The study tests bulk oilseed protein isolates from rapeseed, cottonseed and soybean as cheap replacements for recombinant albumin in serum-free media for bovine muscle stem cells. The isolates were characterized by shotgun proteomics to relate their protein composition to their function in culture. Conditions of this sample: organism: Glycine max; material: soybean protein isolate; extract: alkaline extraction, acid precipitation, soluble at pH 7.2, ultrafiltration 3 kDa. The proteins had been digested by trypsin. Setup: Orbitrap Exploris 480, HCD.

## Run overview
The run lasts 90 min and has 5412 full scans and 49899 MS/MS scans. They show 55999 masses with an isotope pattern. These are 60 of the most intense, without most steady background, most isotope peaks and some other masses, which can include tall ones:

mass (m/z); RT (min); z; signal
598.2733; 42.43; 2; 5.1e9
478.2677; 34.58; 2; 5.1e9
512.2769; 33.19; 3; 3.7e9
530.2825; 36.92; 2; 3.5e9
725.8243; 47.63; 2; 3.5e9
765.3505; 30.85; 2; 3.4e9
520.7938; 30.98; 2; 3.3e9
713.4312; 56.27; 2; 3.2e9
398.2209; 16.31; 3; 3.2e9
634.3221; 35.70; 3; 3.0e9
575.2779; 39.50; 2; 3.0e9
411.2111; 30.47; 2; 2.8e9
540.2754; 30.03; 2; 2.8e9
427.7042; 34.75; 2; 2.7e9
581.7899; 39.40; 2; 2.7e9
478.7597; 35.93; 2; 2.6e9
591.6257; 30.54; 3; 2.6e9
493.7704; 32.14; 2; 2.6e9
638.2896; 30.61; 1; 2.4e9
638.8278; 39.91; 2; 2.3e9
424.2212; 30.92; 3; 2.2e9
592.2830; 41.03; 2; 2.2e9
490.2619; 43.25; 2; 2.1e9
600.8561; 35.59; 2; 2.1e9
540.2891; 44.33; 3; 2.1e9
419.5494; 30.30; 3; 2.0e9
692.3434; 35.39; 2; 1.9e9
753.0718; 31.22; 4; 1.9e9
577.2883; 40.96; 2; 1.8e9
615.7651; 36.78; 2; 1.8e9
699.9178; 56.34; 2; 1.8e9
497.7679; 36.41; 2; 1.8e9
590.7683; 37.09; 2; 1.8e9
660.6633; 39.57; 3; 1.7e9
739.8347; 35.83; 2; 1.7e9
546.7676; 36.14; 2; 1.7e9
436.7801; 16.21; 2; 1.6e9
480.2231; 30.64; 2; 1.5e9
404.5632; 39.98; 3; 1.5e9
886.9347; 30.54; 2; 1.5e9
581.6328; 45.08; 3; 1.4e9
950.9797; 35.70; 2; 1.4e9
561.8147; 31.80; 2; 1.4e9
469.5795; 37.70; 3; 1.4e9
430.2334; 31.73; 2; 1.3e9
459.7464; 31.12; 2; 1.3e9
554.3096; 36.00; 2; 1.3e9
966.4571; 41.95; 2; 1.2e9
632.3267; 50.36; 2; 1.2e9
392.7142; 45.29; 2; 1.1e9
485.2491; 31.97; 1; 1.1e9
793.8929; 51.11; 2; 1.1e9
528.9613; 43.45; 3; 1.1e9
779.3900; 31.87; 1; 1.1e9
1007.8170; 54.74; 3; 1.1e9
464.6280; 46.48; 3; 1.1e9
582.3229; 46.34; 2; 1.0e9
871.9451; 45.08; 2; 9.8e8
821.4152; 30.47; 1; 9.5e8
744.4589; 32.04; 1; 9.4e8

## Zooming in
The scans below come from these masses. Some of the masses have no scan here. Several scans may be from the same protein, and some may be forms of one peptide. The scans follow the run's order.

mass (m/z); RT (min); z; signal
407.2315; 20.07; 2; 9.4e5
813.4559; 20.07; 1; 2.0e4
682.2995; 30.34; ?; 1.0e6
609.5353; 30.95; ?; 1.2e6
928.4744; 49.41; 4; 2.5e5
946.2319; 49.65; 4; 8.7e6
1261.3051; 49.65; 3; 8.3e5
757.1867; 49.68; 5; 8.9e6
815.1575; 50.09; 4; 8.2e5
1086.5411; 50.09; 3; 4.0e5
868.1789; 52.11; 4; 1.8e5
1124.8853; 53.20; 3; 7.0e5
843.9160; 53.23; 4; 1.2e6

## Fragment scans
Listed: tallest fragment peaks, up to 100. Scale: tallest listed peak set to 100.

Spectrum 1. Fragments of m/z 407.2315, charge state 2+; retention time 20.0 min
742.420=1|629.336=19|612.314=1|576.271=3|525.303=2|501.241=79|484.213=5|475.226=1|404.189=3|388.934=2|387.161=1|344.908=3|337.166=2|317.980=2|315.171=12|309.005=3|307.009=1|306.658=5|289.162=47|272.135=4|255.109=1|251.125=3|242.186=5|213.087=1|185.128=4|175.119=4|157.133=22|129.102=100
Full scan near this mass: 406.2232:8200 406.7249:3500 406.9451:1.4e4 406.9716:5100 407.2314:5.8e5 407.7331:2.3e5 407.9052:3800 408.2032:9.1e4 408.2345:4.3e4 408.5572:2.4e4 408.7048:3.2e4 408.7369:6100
Match: ALKPDNR (confidence 99%)
Identified fragments: a2 = 157.133, y1 = 175.119, b2 = 185.128, int PD = 213.087, int LK = 242.186, y4++ = 251.125, y2-NH3 = 272.135, y2 = 289.162, y5-NH3++ = 306.658, y5++ = 315.171, y3-NH3 = 387.161, y3 = 404.189, y4-NH3 = 484.213, y4 = 501.241, b5 = 525.303, y5-NH3 = 612.314, y5 = 629.336, y6 = 742.420

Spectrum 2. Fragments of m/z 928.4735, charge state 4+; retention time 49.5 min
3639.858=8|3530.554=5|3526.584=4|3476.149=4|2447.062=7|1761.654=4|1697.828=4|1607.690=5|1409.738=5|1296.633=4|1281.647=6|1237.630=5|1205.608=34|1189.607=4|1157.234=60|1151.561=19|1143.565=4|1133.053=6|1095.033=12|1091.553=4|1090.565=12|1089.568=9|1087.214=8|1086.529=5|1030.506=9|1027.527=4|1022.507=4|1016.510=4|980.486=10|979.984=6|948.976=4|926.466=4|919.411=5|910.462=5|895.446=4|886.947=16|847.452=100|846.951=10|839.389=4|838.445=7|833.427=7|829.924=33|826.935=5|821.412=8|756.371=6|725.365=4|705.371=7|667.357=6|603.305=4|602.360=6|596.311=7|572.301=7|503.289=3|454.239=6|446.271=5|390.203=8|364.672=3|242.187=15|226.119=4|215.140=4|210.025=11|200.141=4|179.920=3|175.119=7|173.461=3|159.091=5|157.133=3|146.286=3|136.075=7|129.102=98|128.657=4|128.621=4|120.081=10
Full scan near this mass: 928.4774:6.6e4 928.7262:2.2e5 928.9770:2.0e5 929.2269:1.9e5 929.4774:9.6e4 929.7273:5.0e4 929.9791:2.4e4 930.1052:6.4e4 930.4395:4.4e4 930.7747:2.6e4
Match: LKPDNRIESEGGLIETWNPNNKPFQC[+57.0215]AGVALSR (confidence 90%)
Identified fragments: Imm-F = 120.081, Imm-W = 159.091, y1 = 175.119, b2 = 242.187, y4 = 446.271, int PNNK = 454.239, int PDNRI = 596.311, y6 = 602.360, y11++ = 603.305, y12++ = 667.357, b13++ = 705.371, y15-NH3++ = 821.412, y15++ = 829.924, y8 = 833.427, y16++ = 886.947, y17++ = 979.984, y17++ 13C = 980.486, y18++ = 1030.506, y29+++ = 1086.529, y19++ = 1095.033, y20++ = 1151.561, y31+++ = 1157.234, y11 = 1205.608, parent+++ = 1237.630, b13 = 1409.738

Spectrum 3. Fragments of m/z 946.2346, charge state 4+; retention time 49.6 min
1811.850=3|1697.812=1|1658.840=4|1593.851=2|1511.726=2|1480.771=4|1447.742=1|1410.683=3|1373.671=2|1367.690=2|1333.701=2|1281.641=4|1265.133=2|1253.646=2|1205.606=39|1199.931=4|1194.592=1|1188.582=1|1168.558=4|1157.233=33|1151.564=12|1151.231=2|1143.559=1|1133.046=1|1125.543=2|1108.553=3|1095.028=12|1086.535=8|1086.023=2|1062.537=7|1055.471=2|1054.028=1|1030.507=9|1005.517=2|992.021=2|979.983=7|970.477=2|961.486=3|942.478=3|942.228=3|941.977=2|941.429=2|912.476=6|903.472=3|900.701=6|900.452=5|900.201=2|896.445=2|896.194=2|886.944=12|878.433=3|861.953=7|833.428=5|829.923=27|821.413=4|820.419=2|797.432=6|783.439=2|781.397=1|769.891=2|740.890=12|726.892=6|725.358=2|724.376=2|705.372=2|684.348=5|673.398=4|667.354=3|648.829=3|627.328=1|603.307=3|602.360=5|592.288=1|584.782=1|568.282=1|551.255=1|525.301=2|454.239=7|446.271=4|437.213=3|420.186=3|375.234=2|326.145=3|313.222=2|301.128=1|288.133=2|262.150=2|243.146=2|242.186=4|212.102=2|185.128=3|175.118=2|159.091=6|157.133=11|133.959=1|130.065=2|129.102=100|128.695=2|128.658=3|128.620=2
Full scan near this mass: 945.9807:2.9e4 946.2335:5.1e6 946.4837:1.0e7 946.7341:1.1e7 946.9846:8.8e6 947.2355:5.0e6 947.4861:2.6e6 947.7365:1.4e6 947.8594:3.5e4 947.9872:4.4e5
Against scan 2, the neutral mass is about 71.04 Da heavier. The peaks in common include that scan's y15++, y16++, y17++, y18++, y19++, y20++, y29+++ and y31+++. Shifted by that mass, divided by the ion's charge: that scan's b2 to 313.222 (b3 here), b13 to 1480.771 (b14 here), b13++ to 740.890 (b14++ here).
Match: ALKPDNRIESEGGLIETWNPNNKPFQC[+57.0215]AGVALSR (confidence 99%)
Identified fragments: a2 = 157.133, Imm-W = 159.091, y1 = 175.118, b2 = 185.128, int NP = 212.102, int LK = 242.186, int NK = 243.146, y2 = 262.150, int TW = 288.133, int WN = 301.128, b3 = 313.222, int NPN = 326.145, y3 = 375.234, y4 = 446.271, int PNNK = 454.239, b5 = 525.301, y6 = 602.360, y11++ = 603.307, b11++ = 627.328, y12++ = 667.354, y7 = 673.398, b13++ = 684.348, y13++ = 724.376, int PDNRIE = 725.358, b14++ = 740.890, y14++ = 781.397, b15++ = 797.432, y15-NH3++ = 821.413, y15++ = 829.923, y8 = 833.428, b16++ = 861.953, y16-NH3++ = 878.433, y16++ = 886.944, y32++++ = 900.201, y32++++ 13C = 900.452, y32++++ 13C2 = 900.701, b17-H2O++ = 903.472, b17++ = 912.476, parent-NH3++++ = 941.977, parent-NH3++++ 13C = 942.228, parent-NH3++++ 13C2 = 942.478, y9 = 961.486, y17++ = 979.983, b18++ = 1005.517, y18++ = 1030.507, b19-NH3++ = 1054.028, b19++ = 1062.537, y19-H2O++ = 1086.023, y29+++ = 1086.535, y19++ = 1095.028, y10 = 1108.553, y20++ = 1151.564, y31+++ = 1157.233, y11-NH3 = 1188.582, y32+++ = 1199.931, y11 = 1205.606, b11 = 1253.646, y23++ = 1265.133, y12 = 1333.701, b13 = 1367.690, y13 = 1447.742, b14 = 1480.771, b15 = 1593.851, y15 = 1658.840

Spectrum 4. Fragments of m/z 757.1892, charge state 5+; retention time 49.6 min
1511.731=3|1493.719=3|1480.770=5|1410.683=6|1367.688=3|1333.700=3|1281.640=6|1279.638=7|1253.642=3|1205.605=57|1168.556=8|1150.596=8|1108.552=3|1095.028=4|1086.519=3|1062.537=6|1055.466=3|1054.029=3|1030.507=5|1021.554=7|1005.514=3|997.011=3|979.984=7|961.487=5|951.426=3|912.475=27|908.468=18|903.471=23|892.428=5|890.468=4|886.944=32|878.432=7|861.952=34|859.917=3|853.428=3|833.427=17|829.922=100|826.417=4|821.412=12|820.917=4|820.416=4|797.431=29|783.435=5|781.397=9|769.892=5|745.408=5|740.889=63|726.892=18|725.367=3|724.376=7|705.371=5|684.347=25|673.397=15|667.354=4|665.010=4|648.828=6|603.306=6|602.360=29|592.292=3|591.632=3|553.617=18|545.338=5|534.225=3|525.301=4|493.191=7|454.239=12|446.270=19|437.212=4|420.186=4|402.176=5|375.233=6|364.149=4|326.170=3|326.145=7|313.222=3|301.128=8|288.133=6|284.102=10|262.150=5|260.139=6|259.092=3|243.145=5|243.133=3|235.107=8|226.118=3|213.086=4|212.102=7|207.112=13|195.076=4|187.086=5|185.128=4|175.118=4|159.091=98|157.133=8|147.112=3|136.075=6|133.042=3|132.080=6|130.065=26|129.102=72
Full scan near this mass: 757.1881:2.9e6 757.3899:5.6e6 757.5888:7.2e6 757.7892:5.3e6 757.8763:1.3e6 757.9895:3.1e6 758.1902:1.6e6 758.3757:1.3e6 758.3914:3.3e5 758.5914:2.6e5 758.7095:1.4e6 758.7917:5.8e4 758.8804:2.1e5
The same neutral mass as scan 3, at another charge and at about the same time. Shared peaks include that scan's y12++, y13++, y14++, y15++, y16++, y17++, y18++ and y19++.
Match: ALKPDNRIESEGGLIETWNPNNKPFQC[+57.0215]AGVALSR (confidence 99%)
Identified fragments: Imm-C(cam) = 133.042, a2 = 157.133, Imm-W = 159.091, y1 = 175.118, b2 = 185.128, int NP = 212.102, int PD = 213.086, int IE = 243.133, int NK = 243.145, int TW-CO = 260.139, y2 = 262.150, int TW = 288.133, int WN = 301.128, b3 = 313.222, int NPN = 326.145, y3 = 375.233, int TWN = 402.176, y4 = 446.270, int PNNK = 454.239, b5 = 525.301, y5 = 545.338, y15+++ = 553.617, y16+++ = 591.632, y6 = 602.360, y11++ = 603.306, y12++ = 667.354, y7 = 673.397, b13++ = 684.347, y13++ = 724.376, b14++ = 740.889, y14++ = 781.397, b15++ = 797.431, y15-H2O++ = 820.917, y15-NH3++ = 821.412, y15++ = 829.922, y8 = 833.427, b16++ = 861.952, y16-NH3++ = 878.432, y16++ = 886.944, b17-H2O++ = 903.471, b17++ = 912.475, y9 = 961.487, y17++ = 979.984, b18-NH3++ = 997.011, b18++ = 1005.514, y18++ = 1030.507, b19-NH3++ = 1054.029, b19++ = 1062.537, y19-NH3++ = 1086.519, y19++ = 1095.028, y10 = 1108.552, y11 = 1205.605, b11 = 1253.642, y12 = 1333.700, b13 = 1367.688, b14 = 1480.770

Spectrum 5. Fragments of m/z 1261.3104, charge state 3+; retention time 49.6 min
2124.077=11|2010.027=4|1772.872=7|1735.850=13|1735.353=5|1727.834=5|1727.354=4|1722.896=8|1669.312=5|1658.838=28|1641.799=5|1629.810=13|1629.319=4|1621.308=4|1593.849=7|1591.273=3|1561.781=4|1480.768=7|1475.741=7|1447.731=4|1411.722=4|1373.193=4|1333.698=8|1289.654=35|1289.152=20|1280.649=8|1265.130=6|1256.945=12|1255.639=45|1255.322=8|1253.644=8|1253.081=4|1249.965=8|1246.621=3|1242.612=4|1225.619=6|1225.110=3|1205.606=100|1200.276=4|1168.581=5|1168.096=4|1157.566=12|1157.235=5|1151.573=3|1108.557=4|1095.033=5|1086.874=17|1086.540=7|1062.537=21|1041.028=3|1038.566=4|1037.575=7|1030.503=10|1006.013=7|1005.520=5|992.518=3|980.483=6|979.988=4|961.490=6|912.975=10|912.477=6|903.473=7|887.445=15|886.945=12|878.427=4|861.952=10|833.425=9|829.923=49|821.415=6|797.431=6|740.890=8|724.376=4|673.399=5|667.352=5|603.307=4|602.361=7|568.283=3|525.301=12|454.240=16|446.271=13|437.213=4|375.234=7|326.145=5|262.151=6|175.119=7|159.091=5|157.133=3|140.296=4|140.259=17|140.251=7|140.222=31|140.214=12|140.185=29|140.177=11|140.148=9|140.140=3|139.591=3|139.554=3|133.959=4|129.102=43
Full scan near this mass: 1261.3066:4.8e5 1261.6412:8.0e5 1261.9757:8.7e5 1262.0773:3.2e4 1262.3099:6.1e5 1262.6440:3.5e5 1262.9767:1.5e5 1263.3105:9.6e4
The same neutral mass as scan 3, at another charge and at about the same time. Recurring here: that scan's y15++, y16++, y17++, y18++, y19++, y20++, y23++ and y31+++.
Match: ALKPDNRIESEGGLIETWNPNNKPFQC[+57.0215]AGVALSR (confidence 99%)
Identified fragments: a2 = 157.133, Imm-W = 159.091, y1 = 175.119, y2 = 262.151, int NPN = 326.145, y3 = 375.234, y4 = 446.271, int PNNK = 454.240, b5 = 525.301, y6 = 602.361, y11++ = 603.307, y12++ = 667.352, y7 = 673.399, y13++ = 724.376, b14++ = 740.890, b15++ = 797.431, y15-NH3++ = 821.415, y15++ = 829.923, y8 = 833.425, b16++ = 861.952, y16-NH3++ = 878.427, y16++ = 886.945, y16++ 13C = 887.445, b17-H2O++ = 903.473, b17++ = 912.477, b17++ 13C = 912.975, y9 = 961.490, y17++ = 979.988, y17++ 13C = 980.483, b18++ = 1005.520, b18++ 13C = 1006.013, y18++ = 1030.503, b9 = 1037.575, b19++ = 1062.537, y19++ = 1095.033, y10 = 1108.557, y20++ = 1151.573, y31+++ = 1157.235, y31+++ 13C = 1157.566, b21++ = 1168.096, y11 = 1205.606, b22++ = 1225.110, b22++ 13C = 1225.619, b11 = 1253.644, parent-NH3+++ = 1255.639, y23++ = 1265.130, b23-NH3++ = 1280.649, b23++ = 1289.152, b23++ 13C = 1289.654, y12 = 1333.698, y13 = 1447.731, b14 = 1480.768, y14 = 1561.781, b15 = 1593.849, y29++ = 1629.319, y29++ 13C = 1629.810, y15-NH3 = 1641.799, y15 = 1658.838, b16 = 1722.896, y31++ = 1735.353, y31++ 13C = 1735.850, y16 = 1772.872, b18 = 2010.027, b19 = 2124.077

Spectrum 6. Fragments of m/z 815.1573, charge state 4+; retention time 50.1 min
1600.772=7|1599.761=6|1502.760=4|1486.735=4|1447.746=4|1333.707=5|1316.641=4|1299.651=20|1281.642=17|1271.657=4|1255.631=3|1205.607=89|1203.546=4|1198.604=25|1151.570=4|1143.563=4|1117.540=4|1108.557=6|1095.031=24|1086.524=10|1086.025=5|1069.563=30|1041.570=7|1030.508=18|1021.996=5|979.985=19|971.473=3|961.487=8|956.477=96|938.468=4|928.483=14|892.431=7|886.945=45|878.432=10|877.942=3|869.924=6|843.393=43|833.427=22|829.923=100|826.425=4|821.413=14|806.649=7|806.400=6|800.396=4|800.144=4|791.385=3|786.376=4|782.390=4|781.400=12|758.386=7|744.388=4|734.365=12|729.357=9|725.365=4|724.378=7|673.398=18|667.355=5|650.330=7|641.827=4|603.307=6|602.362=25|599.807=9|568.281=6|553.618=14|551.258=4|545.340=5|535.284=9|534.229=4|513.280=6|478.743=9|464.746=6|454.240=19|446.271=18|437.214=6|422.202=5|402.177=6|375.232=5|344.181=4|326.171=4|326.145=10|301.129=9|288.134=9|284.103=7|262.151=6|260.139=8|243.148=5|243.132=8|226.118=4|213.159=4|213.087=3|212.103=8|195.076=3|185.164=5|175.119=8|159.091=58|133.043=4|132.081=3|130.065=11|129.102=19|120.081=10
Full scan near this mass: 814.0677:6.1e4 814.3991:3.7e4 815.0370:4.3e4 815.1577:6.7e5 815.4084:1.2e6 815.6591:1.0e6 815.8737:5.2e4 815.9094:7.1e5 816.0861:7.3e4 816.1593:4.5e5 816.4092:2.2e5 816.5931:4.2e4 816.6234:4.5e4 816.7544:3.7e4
Compared with scan 2, the neutral mass is about 453.26 Da lighter. The peaks in common include scan 2's y11++, y12++, y15++, y16++, y17++, y18++, y19++ and y20++. Moved by the same mass, divided by the ion's charge: scan 2's b13 to 956.477 (b9 here), b13++ to 478.743 (b9++ here).
Match: NRIESEGGLIETWNPNNKPFQC[+57.0215]AGVALSR (confidence 99%)
Identified fragments: Imm-F = 120.081, Imm-C(cam) = 133.043, Imm-W = 159.091, y1 = 175.119, int NP = 212.103, int IE = 243.132, int TW-CO = 260.139, y2 = 262.151, int TW = 288.134, int WN = 301.129, int NPN = 326.145, int IET-H2O = 326.171, int IET = 344.181, y3 = 375.232, int TWN = 402.177, b8++ = 422.202, y4 = 446.271, int PNNK = 454.240, b9++ = 478.743, b4 = 513.280, b10++ = 535.284, y5 = 545.340, y15+++ = 553.618, b11++ = 599.807, y6 = 602.362, y11++ = 603.307, b12++ = 650.330, y12++ = 667.355, y7 = 673.398, y13++ = 724.378, b6 = 729.357, b13-H2O++ = 734.365, y14++ = 781.400, b7 = 786.376, b14-H2O++ = 791.385, b14++ = 800.396, y15-NH3++ = 821.413, y15++ = 829.923, y8 = 833.427, b8 = 843.393, y16-H2O++ = 877.942, y16-NH3++ = 878.432, y16++ = 886.945, a9 = 928.483, b9-H2O = 938.468, b9 = 956.477, y9 = 961.487, y17-NH3++ = 971.473, y17++ = 979.985, y18-NH3++ = 1021.996, y18++ = 1030.508, a10 = 1041.570, b10 = 1069.563, y19-H2O++ = 1086.025, y19-NH3++ = 1086.524, y19++ = 1095.031, y10 = 1108.557, y20++ = 1151.570, b11 = 1198.604, y11 = 1205.607, a12 = 1271.657, b12-H2O = 1281.642, b12 = 1299.651, y12 = 1333.707, y13 = 1447.746, b14 = 1599.761, b14 13C = 1600.772

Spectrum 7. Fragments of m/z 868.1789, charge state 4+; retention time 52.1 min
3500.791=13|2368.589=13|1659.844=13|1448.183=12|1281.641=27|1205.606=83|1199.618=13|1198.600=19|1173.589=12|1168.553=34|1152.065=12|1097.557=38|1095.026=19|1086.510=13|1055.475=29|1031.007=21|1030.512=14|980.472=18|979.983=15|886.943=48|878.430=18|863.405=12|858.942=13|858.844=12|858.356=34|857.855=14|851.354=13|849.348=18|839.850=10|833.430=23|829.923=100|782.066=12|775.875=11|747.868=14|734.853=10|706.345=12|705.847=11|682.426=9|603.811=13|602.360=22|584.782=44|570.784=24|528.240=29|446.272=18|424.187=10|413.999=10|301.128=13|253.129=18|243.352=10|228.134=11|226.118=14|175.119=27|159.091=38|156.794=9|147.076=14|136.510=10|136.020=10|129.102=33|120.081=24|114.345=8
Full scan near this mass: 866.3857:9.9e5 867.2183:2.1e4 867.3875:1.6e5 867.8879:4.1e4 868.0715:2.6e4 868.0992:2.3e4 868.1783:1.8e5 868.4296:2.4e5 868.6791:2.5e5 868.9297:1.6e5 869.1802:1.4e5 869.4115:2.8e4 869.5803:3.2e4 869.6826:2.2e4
Compared with scan 6, this peptide measures about 212.09 Da heavier. The peaks in common include that scan's y6, y8, y11, y15++, y16++, y17++, y18++ and y19++. Shifted by that mass, divided by the ion's charge: scan 6's b8 to 1055.475 (b10 here), b8++ to 528.240 (b10++ here), b9 to 1168.553 (b11 here), b9++ to 584.782 (b11++ here), b10 to 1281.641 (b12 here).
Match: PDNRIESEGGLIETWNPNNKPFQC[+57.0215]AGVALSR (confidence 90%)
Identified fragments: Imm-F = 120.081, Imm-W = 159.091, y1 = 175.119, int GGL = 228.134, int WN = 301.128, y4 = 446.272, b10++ = 528.240, b11++ = 584.782, y6 = 602.360, b13++ = 705.847, b13++ 13C = 706.345, y15++ = 829.923, y8 = 833.430, y16-NH3++ = 878.430, y16++ = 886.943, y17++ = 979.983, y18++ = 1030.512, y18++ 13C = 1031.007, b10 = 1055.475, y19-NH3++ = 1086.510, y19++ = 1095.026, b11 = 1168.553, y11 = 1205.606, b12 = 1281.641

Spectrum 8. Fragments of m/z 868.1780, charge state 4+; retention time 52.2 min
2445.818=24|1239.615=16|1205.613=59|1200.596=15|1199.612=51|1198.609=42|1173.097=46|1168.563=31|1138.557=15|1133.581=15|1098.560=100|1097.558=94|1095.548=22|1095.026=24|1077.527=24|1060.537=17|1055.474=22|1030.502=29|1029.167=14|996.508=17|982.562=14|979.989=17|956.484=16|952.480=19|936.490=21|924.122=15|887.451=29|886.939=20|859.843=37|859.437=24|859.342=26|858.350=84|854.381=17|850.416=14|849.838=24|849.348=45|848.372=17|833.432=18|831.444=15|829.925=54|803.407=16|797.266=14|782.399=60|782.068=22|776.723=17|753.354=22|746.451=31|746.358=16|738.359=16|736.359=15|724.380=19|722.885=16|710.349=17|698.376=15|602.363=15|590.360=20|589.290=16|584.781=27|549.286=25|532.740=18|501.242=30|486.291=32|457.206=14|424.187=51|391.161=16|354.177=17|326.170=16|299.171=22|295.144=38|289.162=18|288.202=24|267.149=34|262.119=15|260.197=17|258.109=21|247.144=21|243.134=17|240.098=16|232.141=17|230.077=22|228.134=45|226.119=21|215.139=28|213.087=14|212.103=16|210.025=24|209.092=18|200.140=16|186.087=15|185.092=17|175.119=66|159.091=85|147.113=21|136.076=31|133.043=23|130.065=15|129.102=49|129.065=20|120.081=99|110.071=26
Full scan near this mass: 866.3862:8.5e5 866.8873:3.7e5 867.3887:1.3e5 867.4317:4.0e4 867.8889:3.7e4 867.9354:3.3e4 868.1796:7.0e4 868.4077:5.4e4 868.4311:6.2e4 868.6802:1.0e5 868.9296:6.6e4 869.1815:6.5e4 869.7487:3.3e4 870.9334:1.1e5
Same precursor as scan 7 and at about the same time. The peaks in common include scan 7's y6, y8, y11, y15++, y16++, y17++, y18++ and y19++.
Match: PDNRIESEGGLIETWNPNNKPFQC[+57.0215]AGVALSR (confidence 90%)
Identified fragments: Imm-F = 120.081, Imm-C(cam) = 133.043, Imm-W = 159.091, y1 = 175.119, a2 = 185.092, b2 = 213.087, int GGL = 228.134, int AGVA = 299.171, b6-H2O++ = 354.177, b11++ = 584.781, y6 = 602.363, y13++ = 724.380, y15++ = 829.925, y8 = 833.432, y16++ = 886.939, y17++ = 979.989, y27+++ = 996.508, y18++ = 1030.502, b10 = 1055.474, y19++ = 1095.026, b11 = 1168.563, y21-NH3++ = 1199.612, y11 = 1205.613

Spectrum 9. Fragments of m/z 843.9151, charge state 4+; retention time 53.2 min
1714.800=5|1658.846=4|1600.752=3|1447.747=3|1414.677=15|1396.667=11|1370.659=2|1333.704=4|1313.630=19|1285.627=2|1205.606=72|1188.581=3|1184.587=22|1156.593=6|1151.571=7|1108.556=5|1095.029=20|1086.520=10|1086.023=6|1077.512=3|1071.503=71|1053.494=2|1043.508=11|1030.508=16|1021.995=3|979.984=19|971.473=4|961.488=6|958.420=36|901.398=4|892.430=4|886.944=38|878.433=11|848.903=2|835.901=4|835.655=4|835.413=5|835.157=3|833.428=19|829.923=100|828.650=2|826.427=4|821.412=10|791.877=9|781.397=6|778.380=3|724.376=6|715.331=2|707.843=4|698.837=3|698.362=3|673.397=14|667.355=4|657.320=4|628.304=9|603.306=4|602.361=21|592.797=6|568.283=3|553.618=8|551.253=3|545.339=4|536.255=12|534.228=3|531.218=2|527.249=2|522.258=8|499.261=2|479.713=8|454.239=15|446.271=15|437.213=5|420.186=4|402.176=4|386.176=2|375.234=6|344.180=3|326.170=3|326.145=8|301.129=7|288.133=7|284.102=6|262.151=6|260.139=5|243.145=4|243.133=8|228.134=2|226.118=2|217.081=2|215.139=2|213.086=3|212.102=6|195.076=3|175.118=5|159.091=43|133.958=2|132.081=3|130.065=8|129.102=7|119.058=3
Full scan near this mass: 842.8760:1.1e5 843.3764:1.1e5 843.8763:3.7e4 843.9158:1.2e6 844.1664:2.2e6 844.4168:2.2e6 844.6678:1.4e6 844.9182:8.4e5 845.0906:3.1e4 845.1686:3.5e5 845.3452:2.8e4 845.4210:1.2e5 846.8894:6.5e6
Relative to scan 8, this peptide measures about 97.05 Da lighter. Recurring here: that scan's y8, y11, y13++, y15++, y16++, y17++, y18++ and y19++. Shifted by that mass, divided by the ion's charge: that scan's b10 to 958.420 (b9 here), b11 to 1071.503 (b10 here), b11++ to 536.255 (b10++ here).
Match: DNRIESEGGLIETWNPNNKPFQC[+57.0215]AGVALSR (confidence 99%)
Identified fragments: Imm-W = 159.091, y1 = 175.118, int NP = 212.102, int IE-CO = 215.139, int ES = 217.081, int GGL = 228.134, int IE = 243.133, int NK = 243.145, int TW-CO = 260.139, y2 = 262.151, int TW = 288.133, int WN = 301.129, int NPN = 326.145, int IET-H2O = 326.170, int IET = 344.180, y3 = 375.234, b3 = 386.176, int TWN = 402.176, y4 = 446.271, int PNNK = 454.239, b9++ = 479.713, b4 = 499.261, b10-H2O++ = 527.249, int ETWN = 531.218, b10++ = 536.255, y5 = 545.339, y15+++ = 553.618, b11++ = 592.797, y6 = 602.361, y11++ = 603.306, b5 = 628.304, b12++ = 657.320, y12++ = 667.355, y7 = 673.397, int PNNKPF = 698.362, b13-H2O++ = 698.837, b13++ = 707.843, b6 = 715.331, y13++ = 724.376, y14++ = 781.397, b14-H2O++ = 791.877, y15-NH3++ = 821.412, y15++ = 829.923, y8 = 833.428, b15-H2O++ = 848.903, y16-NH3++ = 878.433, y16++ = 886.944, b8 = 901.398, b9 = 958.420, y9 = 961.488, y17-NH3++ = 971.473, y17++ = 979.984, y18-NH3++ = 1021.995, y18++ = 1030.508, a10 = 1043.508, b10-H2O = 1053.494, b10 = 1071.503, y19-H2O++ = 1086.023, y19-NH3++ = 1086.520, y19++ = 1095.029, y10 = 1108.556, y20++ = 1151.571, a11 = 1156.593, b11 = 1184.587, y11-NH3 = 1188.581, y11 = 1205.606, a12 = 1285.627, b12 = 1313.630, y12 = 1333.704, b13-H2O = 1396.667, b13 = 1414.677, y13 = 1447.747, b14 = 1600.752, y15 = 1658.846, b15 = 1714.800

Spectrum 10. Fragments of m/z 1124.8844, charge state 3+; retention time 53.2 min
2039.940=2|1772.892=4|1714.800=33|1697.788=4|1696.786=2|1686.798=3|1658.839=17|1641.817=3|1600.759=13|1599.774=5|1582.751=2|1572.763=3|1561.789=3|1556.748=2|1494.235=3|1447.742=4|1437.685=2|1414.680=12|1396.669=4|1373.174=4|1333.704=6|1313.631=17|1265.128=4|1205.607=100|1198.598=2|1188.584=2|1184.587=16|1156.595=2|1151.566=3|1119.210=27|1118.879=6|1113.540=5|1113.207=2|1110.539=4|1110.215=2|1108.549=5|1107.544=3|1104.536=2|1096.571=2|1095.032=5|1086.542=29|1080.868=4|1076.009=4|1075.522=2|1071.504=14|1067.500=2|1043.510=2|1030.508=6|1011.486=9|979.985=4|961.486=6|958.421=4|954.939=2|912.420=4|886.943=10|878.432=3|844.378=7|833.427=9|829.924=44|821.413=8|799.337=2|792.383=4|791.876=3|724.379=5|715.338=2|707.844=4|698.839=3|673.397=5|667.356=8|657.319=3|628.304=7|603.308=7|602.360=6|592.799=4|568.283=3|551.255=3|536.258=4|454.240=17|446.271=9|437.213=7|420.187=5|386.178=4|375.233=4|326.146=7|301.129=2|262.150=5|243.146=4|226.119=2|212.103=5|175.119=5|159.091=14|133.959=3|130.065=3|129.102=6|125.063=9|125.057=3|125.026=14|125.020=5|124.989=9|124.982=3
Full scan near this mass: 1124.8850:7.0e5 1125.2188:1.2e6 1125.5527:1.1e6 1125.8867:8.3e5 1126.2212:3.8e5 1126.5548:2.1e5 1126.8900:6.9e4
Same neutral mass as scan 9, in a different charge state and at about the same time. Shared peaks include that scan's y13++, y15, y15++, y16++, y17++, y18++, y19++ and y20++.
Match: DNRIESEGGLIETWNPNNKPFQC[+57.0215]AGVALSR (confidence 99%)
Identified fragments: Imm-W = 159.091, y1 = 175.119, int NP = 212.103, int NK = 243.146, y2 = 262.150, int WN = 301.129, int NPN = 326.146, y3 = 375.233, b3 = 386.178, y4 = 446.271, int PNNK = 454.240, b10++ = 536.258, b11++ = 592.799, y6 = 602.360, y11++ = 603.308, b5 = 628.304, b12++ = 657.319, y12++ = 667.356, y7 = 673.397, b13-H2O++ = 698.839, b13++ = 707.844, b6 = 715.338, y13++ = 724.379, b14-H2O++ = 791.876, b14-H2O++ 13C = 792.383, y15-NH3++ = 821.413, y15++ = 829.924, y8 = 833.427, b7 = 844.378, y16-NH3++ = 878.432, y16++ = 886.943, b17-NH3++ = 954.939, b9 = 958.421, y9 = 961.486, y17++ = 979.985, y18++ = 1030.508, a10 = 1043.510, b10 = 1071.504, b19-H2O++ = 1075.522, b19-NH3++ = 1076.009, y29+++ = 1086.542, y19++ = 1095.032, y10 = 1108.549, parent-H2O+++ = 1118.879, parent-NH3+++ = 1119.210, y20++ = 1151.566, a11 = 1156.595, b11 = 1184.587, y11-NH3 = 1188.584, y11 = 1205.607, y23++ = 1265.128, b12 = 1313.631, y12 = 1333.704, y25++ = 1373.174, b13-H2O = 1396.669, b13 = 1414.680, y26++ = 1437.685, y13 = 1447.742, y27++ = 1494.235, y14 = 1561.789, a14 = 1572.763, b14-H2O = 1582.751, b29++ = 1599.774, b14 = 1600.759, y15-NH3 = 1641.817, y15 = 1658.839, a15 = 1686.798, b15-H2O = 1696.786, b15-NH3 = 1697.788, b15 = 1714.800, y16 = 1772.892, b18 = 2039.940

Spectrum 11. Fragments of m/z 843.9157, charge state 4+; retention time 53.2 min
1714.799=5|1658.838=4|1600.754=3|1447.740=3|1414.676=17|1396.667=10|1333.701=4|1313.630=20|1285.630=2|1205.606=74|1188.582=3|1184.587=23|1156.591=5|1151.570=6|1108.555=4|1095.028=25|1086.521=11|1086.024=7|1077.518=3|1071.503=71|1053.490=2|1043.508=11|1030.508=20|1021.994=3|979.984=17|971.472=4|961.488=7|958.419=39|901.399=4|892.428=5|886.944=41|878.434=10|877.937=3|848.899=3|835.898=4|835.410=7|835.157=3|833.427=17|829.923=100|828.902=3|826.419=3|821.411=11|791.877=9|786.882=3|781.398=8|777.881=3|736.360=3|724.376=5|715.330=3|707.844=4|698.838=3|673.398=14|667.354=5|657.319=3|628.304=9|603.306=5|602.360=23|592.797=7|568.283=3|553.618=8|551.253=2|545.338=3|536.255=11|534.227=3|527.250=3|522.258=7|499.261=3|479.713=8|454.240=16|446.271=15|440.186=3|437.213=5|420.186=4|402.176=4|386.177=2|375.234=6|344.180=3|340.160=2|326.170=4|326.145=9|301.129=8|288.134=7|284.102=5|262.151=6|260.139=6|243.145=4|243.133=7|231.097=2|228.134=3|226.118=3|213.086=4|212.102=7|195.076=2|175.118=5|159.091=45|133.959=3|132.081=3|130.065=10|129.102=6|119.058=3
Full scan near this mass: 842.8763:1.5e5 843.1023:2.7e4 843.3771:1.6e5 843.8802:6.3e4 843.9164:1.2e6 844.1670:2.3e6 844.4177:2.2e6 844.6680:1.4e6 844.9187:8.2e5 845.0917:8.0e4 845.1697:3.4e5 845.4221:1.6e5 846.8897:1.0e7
Same neutral mass as scan 10, in a different charge state and at about the same time. Shared peaks include scan 10's y13++, y15, y15++, y16++, y17++, y18++, y19++ and y20++.
Match: DNRIESEGGLIETWNPNNKPFQC[+57.0215]AGVALSR (confidence 99%)
Identified fragments: Imm-W = 159.091, y1 = 175.118, int NP = 212.102, int ET-H2O = 213.086, int GGL = 228.134, int ET = 231.097, int IE = 243.133, int NK = 243.145, int TW-CO = 260.139, y2 = 262.151, int TW = 288.134, int WN = 301.129, int NPN = 326.145, int IET-H2O = 326.170, int IET = 344.180, y3 = 375.234, b3 = 386.177, int TWN = 402.176, int NPNN = 440.186, y4 = 446.271, int PNNK = 454.240, b9++ = 479.713, b4 = 499.261, b10-H2O++ = 527.250, b10++ = 536.255, y5 = 545.338, y15+++ = 553.618, b11++ = 592.797, y6 = 602.360, y11++ = 603.306, b5 = 628.304, b12++ = 657.319, y12++ = 667.354, y7 = 673.398, b13-H2O++ = 698.838, b13++ = 707.844, b6 = 715.330, y13++ = 724.376, y14++ = 781.398, b14-H2O++ = 791.877, y15-NH3++ = 821.411, y15++ = 829.923, y8 = 833.427, b15-H2O++ = 848.899, y16-H2O++ = 877.937, y16-NH3++ = 878.434, y16++ = 886.944, b8 = 901.399, b9 = 958.419, y9 = 961.488, y17-NH3++ = 971.472, y17++ = 979.984, y18-NH3++ = 1021.994, y18++ = 1030.508, a10 = 1043.508, b10-H2O = 1053.490, b10 = 1071.503, y19-H2O++ = 1086.024, y19-H2O++ 13C = 1086.521, y19++ = 1095.028, y10 = 1108.555, y20++ = 1151.570, a11 = 1156.591, b11 = 1184.587, y11-NH3 = 1188.582, y11 = 1205.606, a12 = 1285.630, b12 = 1313.630, y12 = 1333.701, b13-H2O = 1396.667, b13 = 1414.676, y13 = 1447.740, b14 = 1600.754, y15 = 1658.838, b15 = 1714.799

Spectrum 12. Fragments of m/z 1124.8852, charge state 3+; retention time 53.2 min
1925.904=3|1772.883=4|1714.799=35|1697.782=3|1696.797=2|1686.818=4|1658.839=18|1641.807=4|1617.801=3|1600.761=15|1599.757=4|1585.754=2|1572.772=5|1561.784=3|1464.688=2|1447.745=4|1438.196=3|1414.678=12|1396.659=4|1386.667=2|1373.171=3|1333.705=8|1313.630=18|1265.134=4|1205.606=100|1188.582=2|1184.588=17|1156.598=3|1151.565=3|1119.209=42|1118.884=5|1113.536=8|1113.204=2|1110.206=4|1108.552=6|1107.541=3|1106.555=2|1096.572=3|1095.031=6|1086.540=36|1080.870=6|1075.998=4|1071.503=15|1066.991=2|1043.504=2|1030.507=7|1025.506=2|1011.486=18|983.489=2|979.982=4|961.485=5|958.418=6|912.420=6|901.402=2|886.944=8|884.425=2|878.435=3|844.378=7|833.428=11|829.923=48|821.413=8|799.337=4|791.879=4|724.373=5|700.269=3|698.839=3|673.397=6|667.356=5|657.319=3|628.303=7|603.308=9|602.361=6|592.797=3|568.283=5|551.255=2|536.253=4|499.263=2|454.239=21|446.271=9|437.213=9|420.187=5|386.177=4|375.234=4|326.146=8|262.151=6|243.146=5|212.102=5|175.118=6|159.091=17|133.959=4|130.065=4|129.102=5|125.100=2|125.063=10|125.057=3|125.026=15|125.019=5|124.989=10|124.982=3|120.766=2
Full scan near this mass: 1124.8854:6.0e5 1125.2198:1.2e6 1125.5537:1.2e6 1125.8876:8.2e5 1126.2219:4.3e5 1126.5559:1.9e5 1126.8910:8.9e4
Same neutral mass as scan 11, in a different charge state and at about the same time. The peaks in common include that scan's y13++, y15, y15++, y16++, y17++, y18++, y19++ and y20++.
Match: DNRIESEGGLIETWNPNNKPFQC[+57.0215]AGVALSR (confidence 99%)
Identified fragments: Imm-W = 159.091, y1 = 175.118, int NP = 212.102, int NK = 243.146, y2 = 262.151, int NPN = 326.146, y3 = 375.234, b3 = 386.177, y4 = 446.271, int PNNK = 454.239, b4 = 499.263, b10++ = 536.253, b11++ = 592.797, y6 = 602.361, y11++ = 603.308, b5 = 628.303, b12++ = 657.319, y12++ = 667.356, y7 = 673.397, b13-H2O++ = 698.839, y13++ = 724.373, b14-H2O++ = 791.879, y15-NH3++ = 821.413, y15++ = 829.923, y8 = 833.428, b7 = 844.378, y16-NH3++ = 878.435, y16++ = 886.944, b8 = 901.402, b9 = 958.418, y9 = 961.485, y17++ = 979.982, y18++ = 1030.507, a10 = 1043.504, b10 = 1071.503, b19-NH3++ = 1075.998, y29+++ = 1086.540, y19++ = 1095.031, y10 = 1108.552, parent-H2O+++ = 1118.884, parent-NH3+++ = 1119.209, y20++ = 1151.565, a11 = 1156.598, b11 = 1184.588, y11-NH3 = 1188.582, y11 = 1205.606, y23++ = 1265.134, b12 = 1313.630, y12 = 1333.705, y25++ = 1373.171, b13-H2O = 1396.659, b13 = 1414.678, y13 = 1447.745, y14 = 1561.784, b29++ = 1599.757, b14 = 1600.761, y15-NH3 = 1641.807, y15 = 1658.839, parent++ = 1686.818, b15-H2O = 1696.797, b15-NH3 = 1697.782, b15 = 1714.799, y16 = 1772.883, b17 = 1925.904

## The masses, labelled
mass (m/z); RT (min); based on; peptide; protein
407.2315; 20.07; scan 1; ALKPDNR; GY1 (or a close relative)
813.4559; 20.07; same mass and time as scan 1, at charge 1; ALKPDNR; GY1 (or a close relative)
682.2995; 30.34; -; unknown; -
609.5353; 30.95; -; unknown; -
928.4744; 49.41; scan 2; LKPDNRIESEGGLIETWNPNNKPFQC[+57.0215]AGVALSR; GY1
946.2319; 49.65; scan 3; ALKPDNRIESEGGLIETWNPNNKPFQC[+57.0215]AGVALSR; GY1
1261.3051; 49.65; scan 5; ALKPDNRIESEGGLIETWNPNNKPFQC[+57.0215]AGVALSR; GY1
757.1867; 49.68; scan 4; ALKPDNRIESEGGLIETWNPNNKPFQC[+57.0215]AGVALSR; GY1
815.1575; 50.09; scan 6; NRIESEGGLIETWNPNNKPFQC[+57.0215]AGVALSR; GY1
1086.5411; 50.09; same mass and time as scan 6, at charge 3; NRIESEGGLIETWNPNNKPFQC[+57.0215]AGVALSR; GY1
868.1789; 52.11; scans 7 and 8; PDNRIESEGGLIETWNPNNKPFQC[+57.0215]AGVALSR; GY1
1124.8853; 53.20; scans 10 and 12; DNRIESEGGLIETWNPNNKPFQC[+57.0215]AGVALSR; GY1
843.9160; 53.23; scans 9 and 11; DNRIESEGGLIETWNPNNKPFQC[+57.0215]AGVALSR; GY1

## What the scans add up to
- Scans 1, 2, 3, 4, 5, 6, 7, 8, 9, 10, 11 and 12: 6 peptides of Glycinin G1 (GY1, P04776). These scans cover residues 38-71 of its 495 residues. 1 of the peptides could also come from a close relative.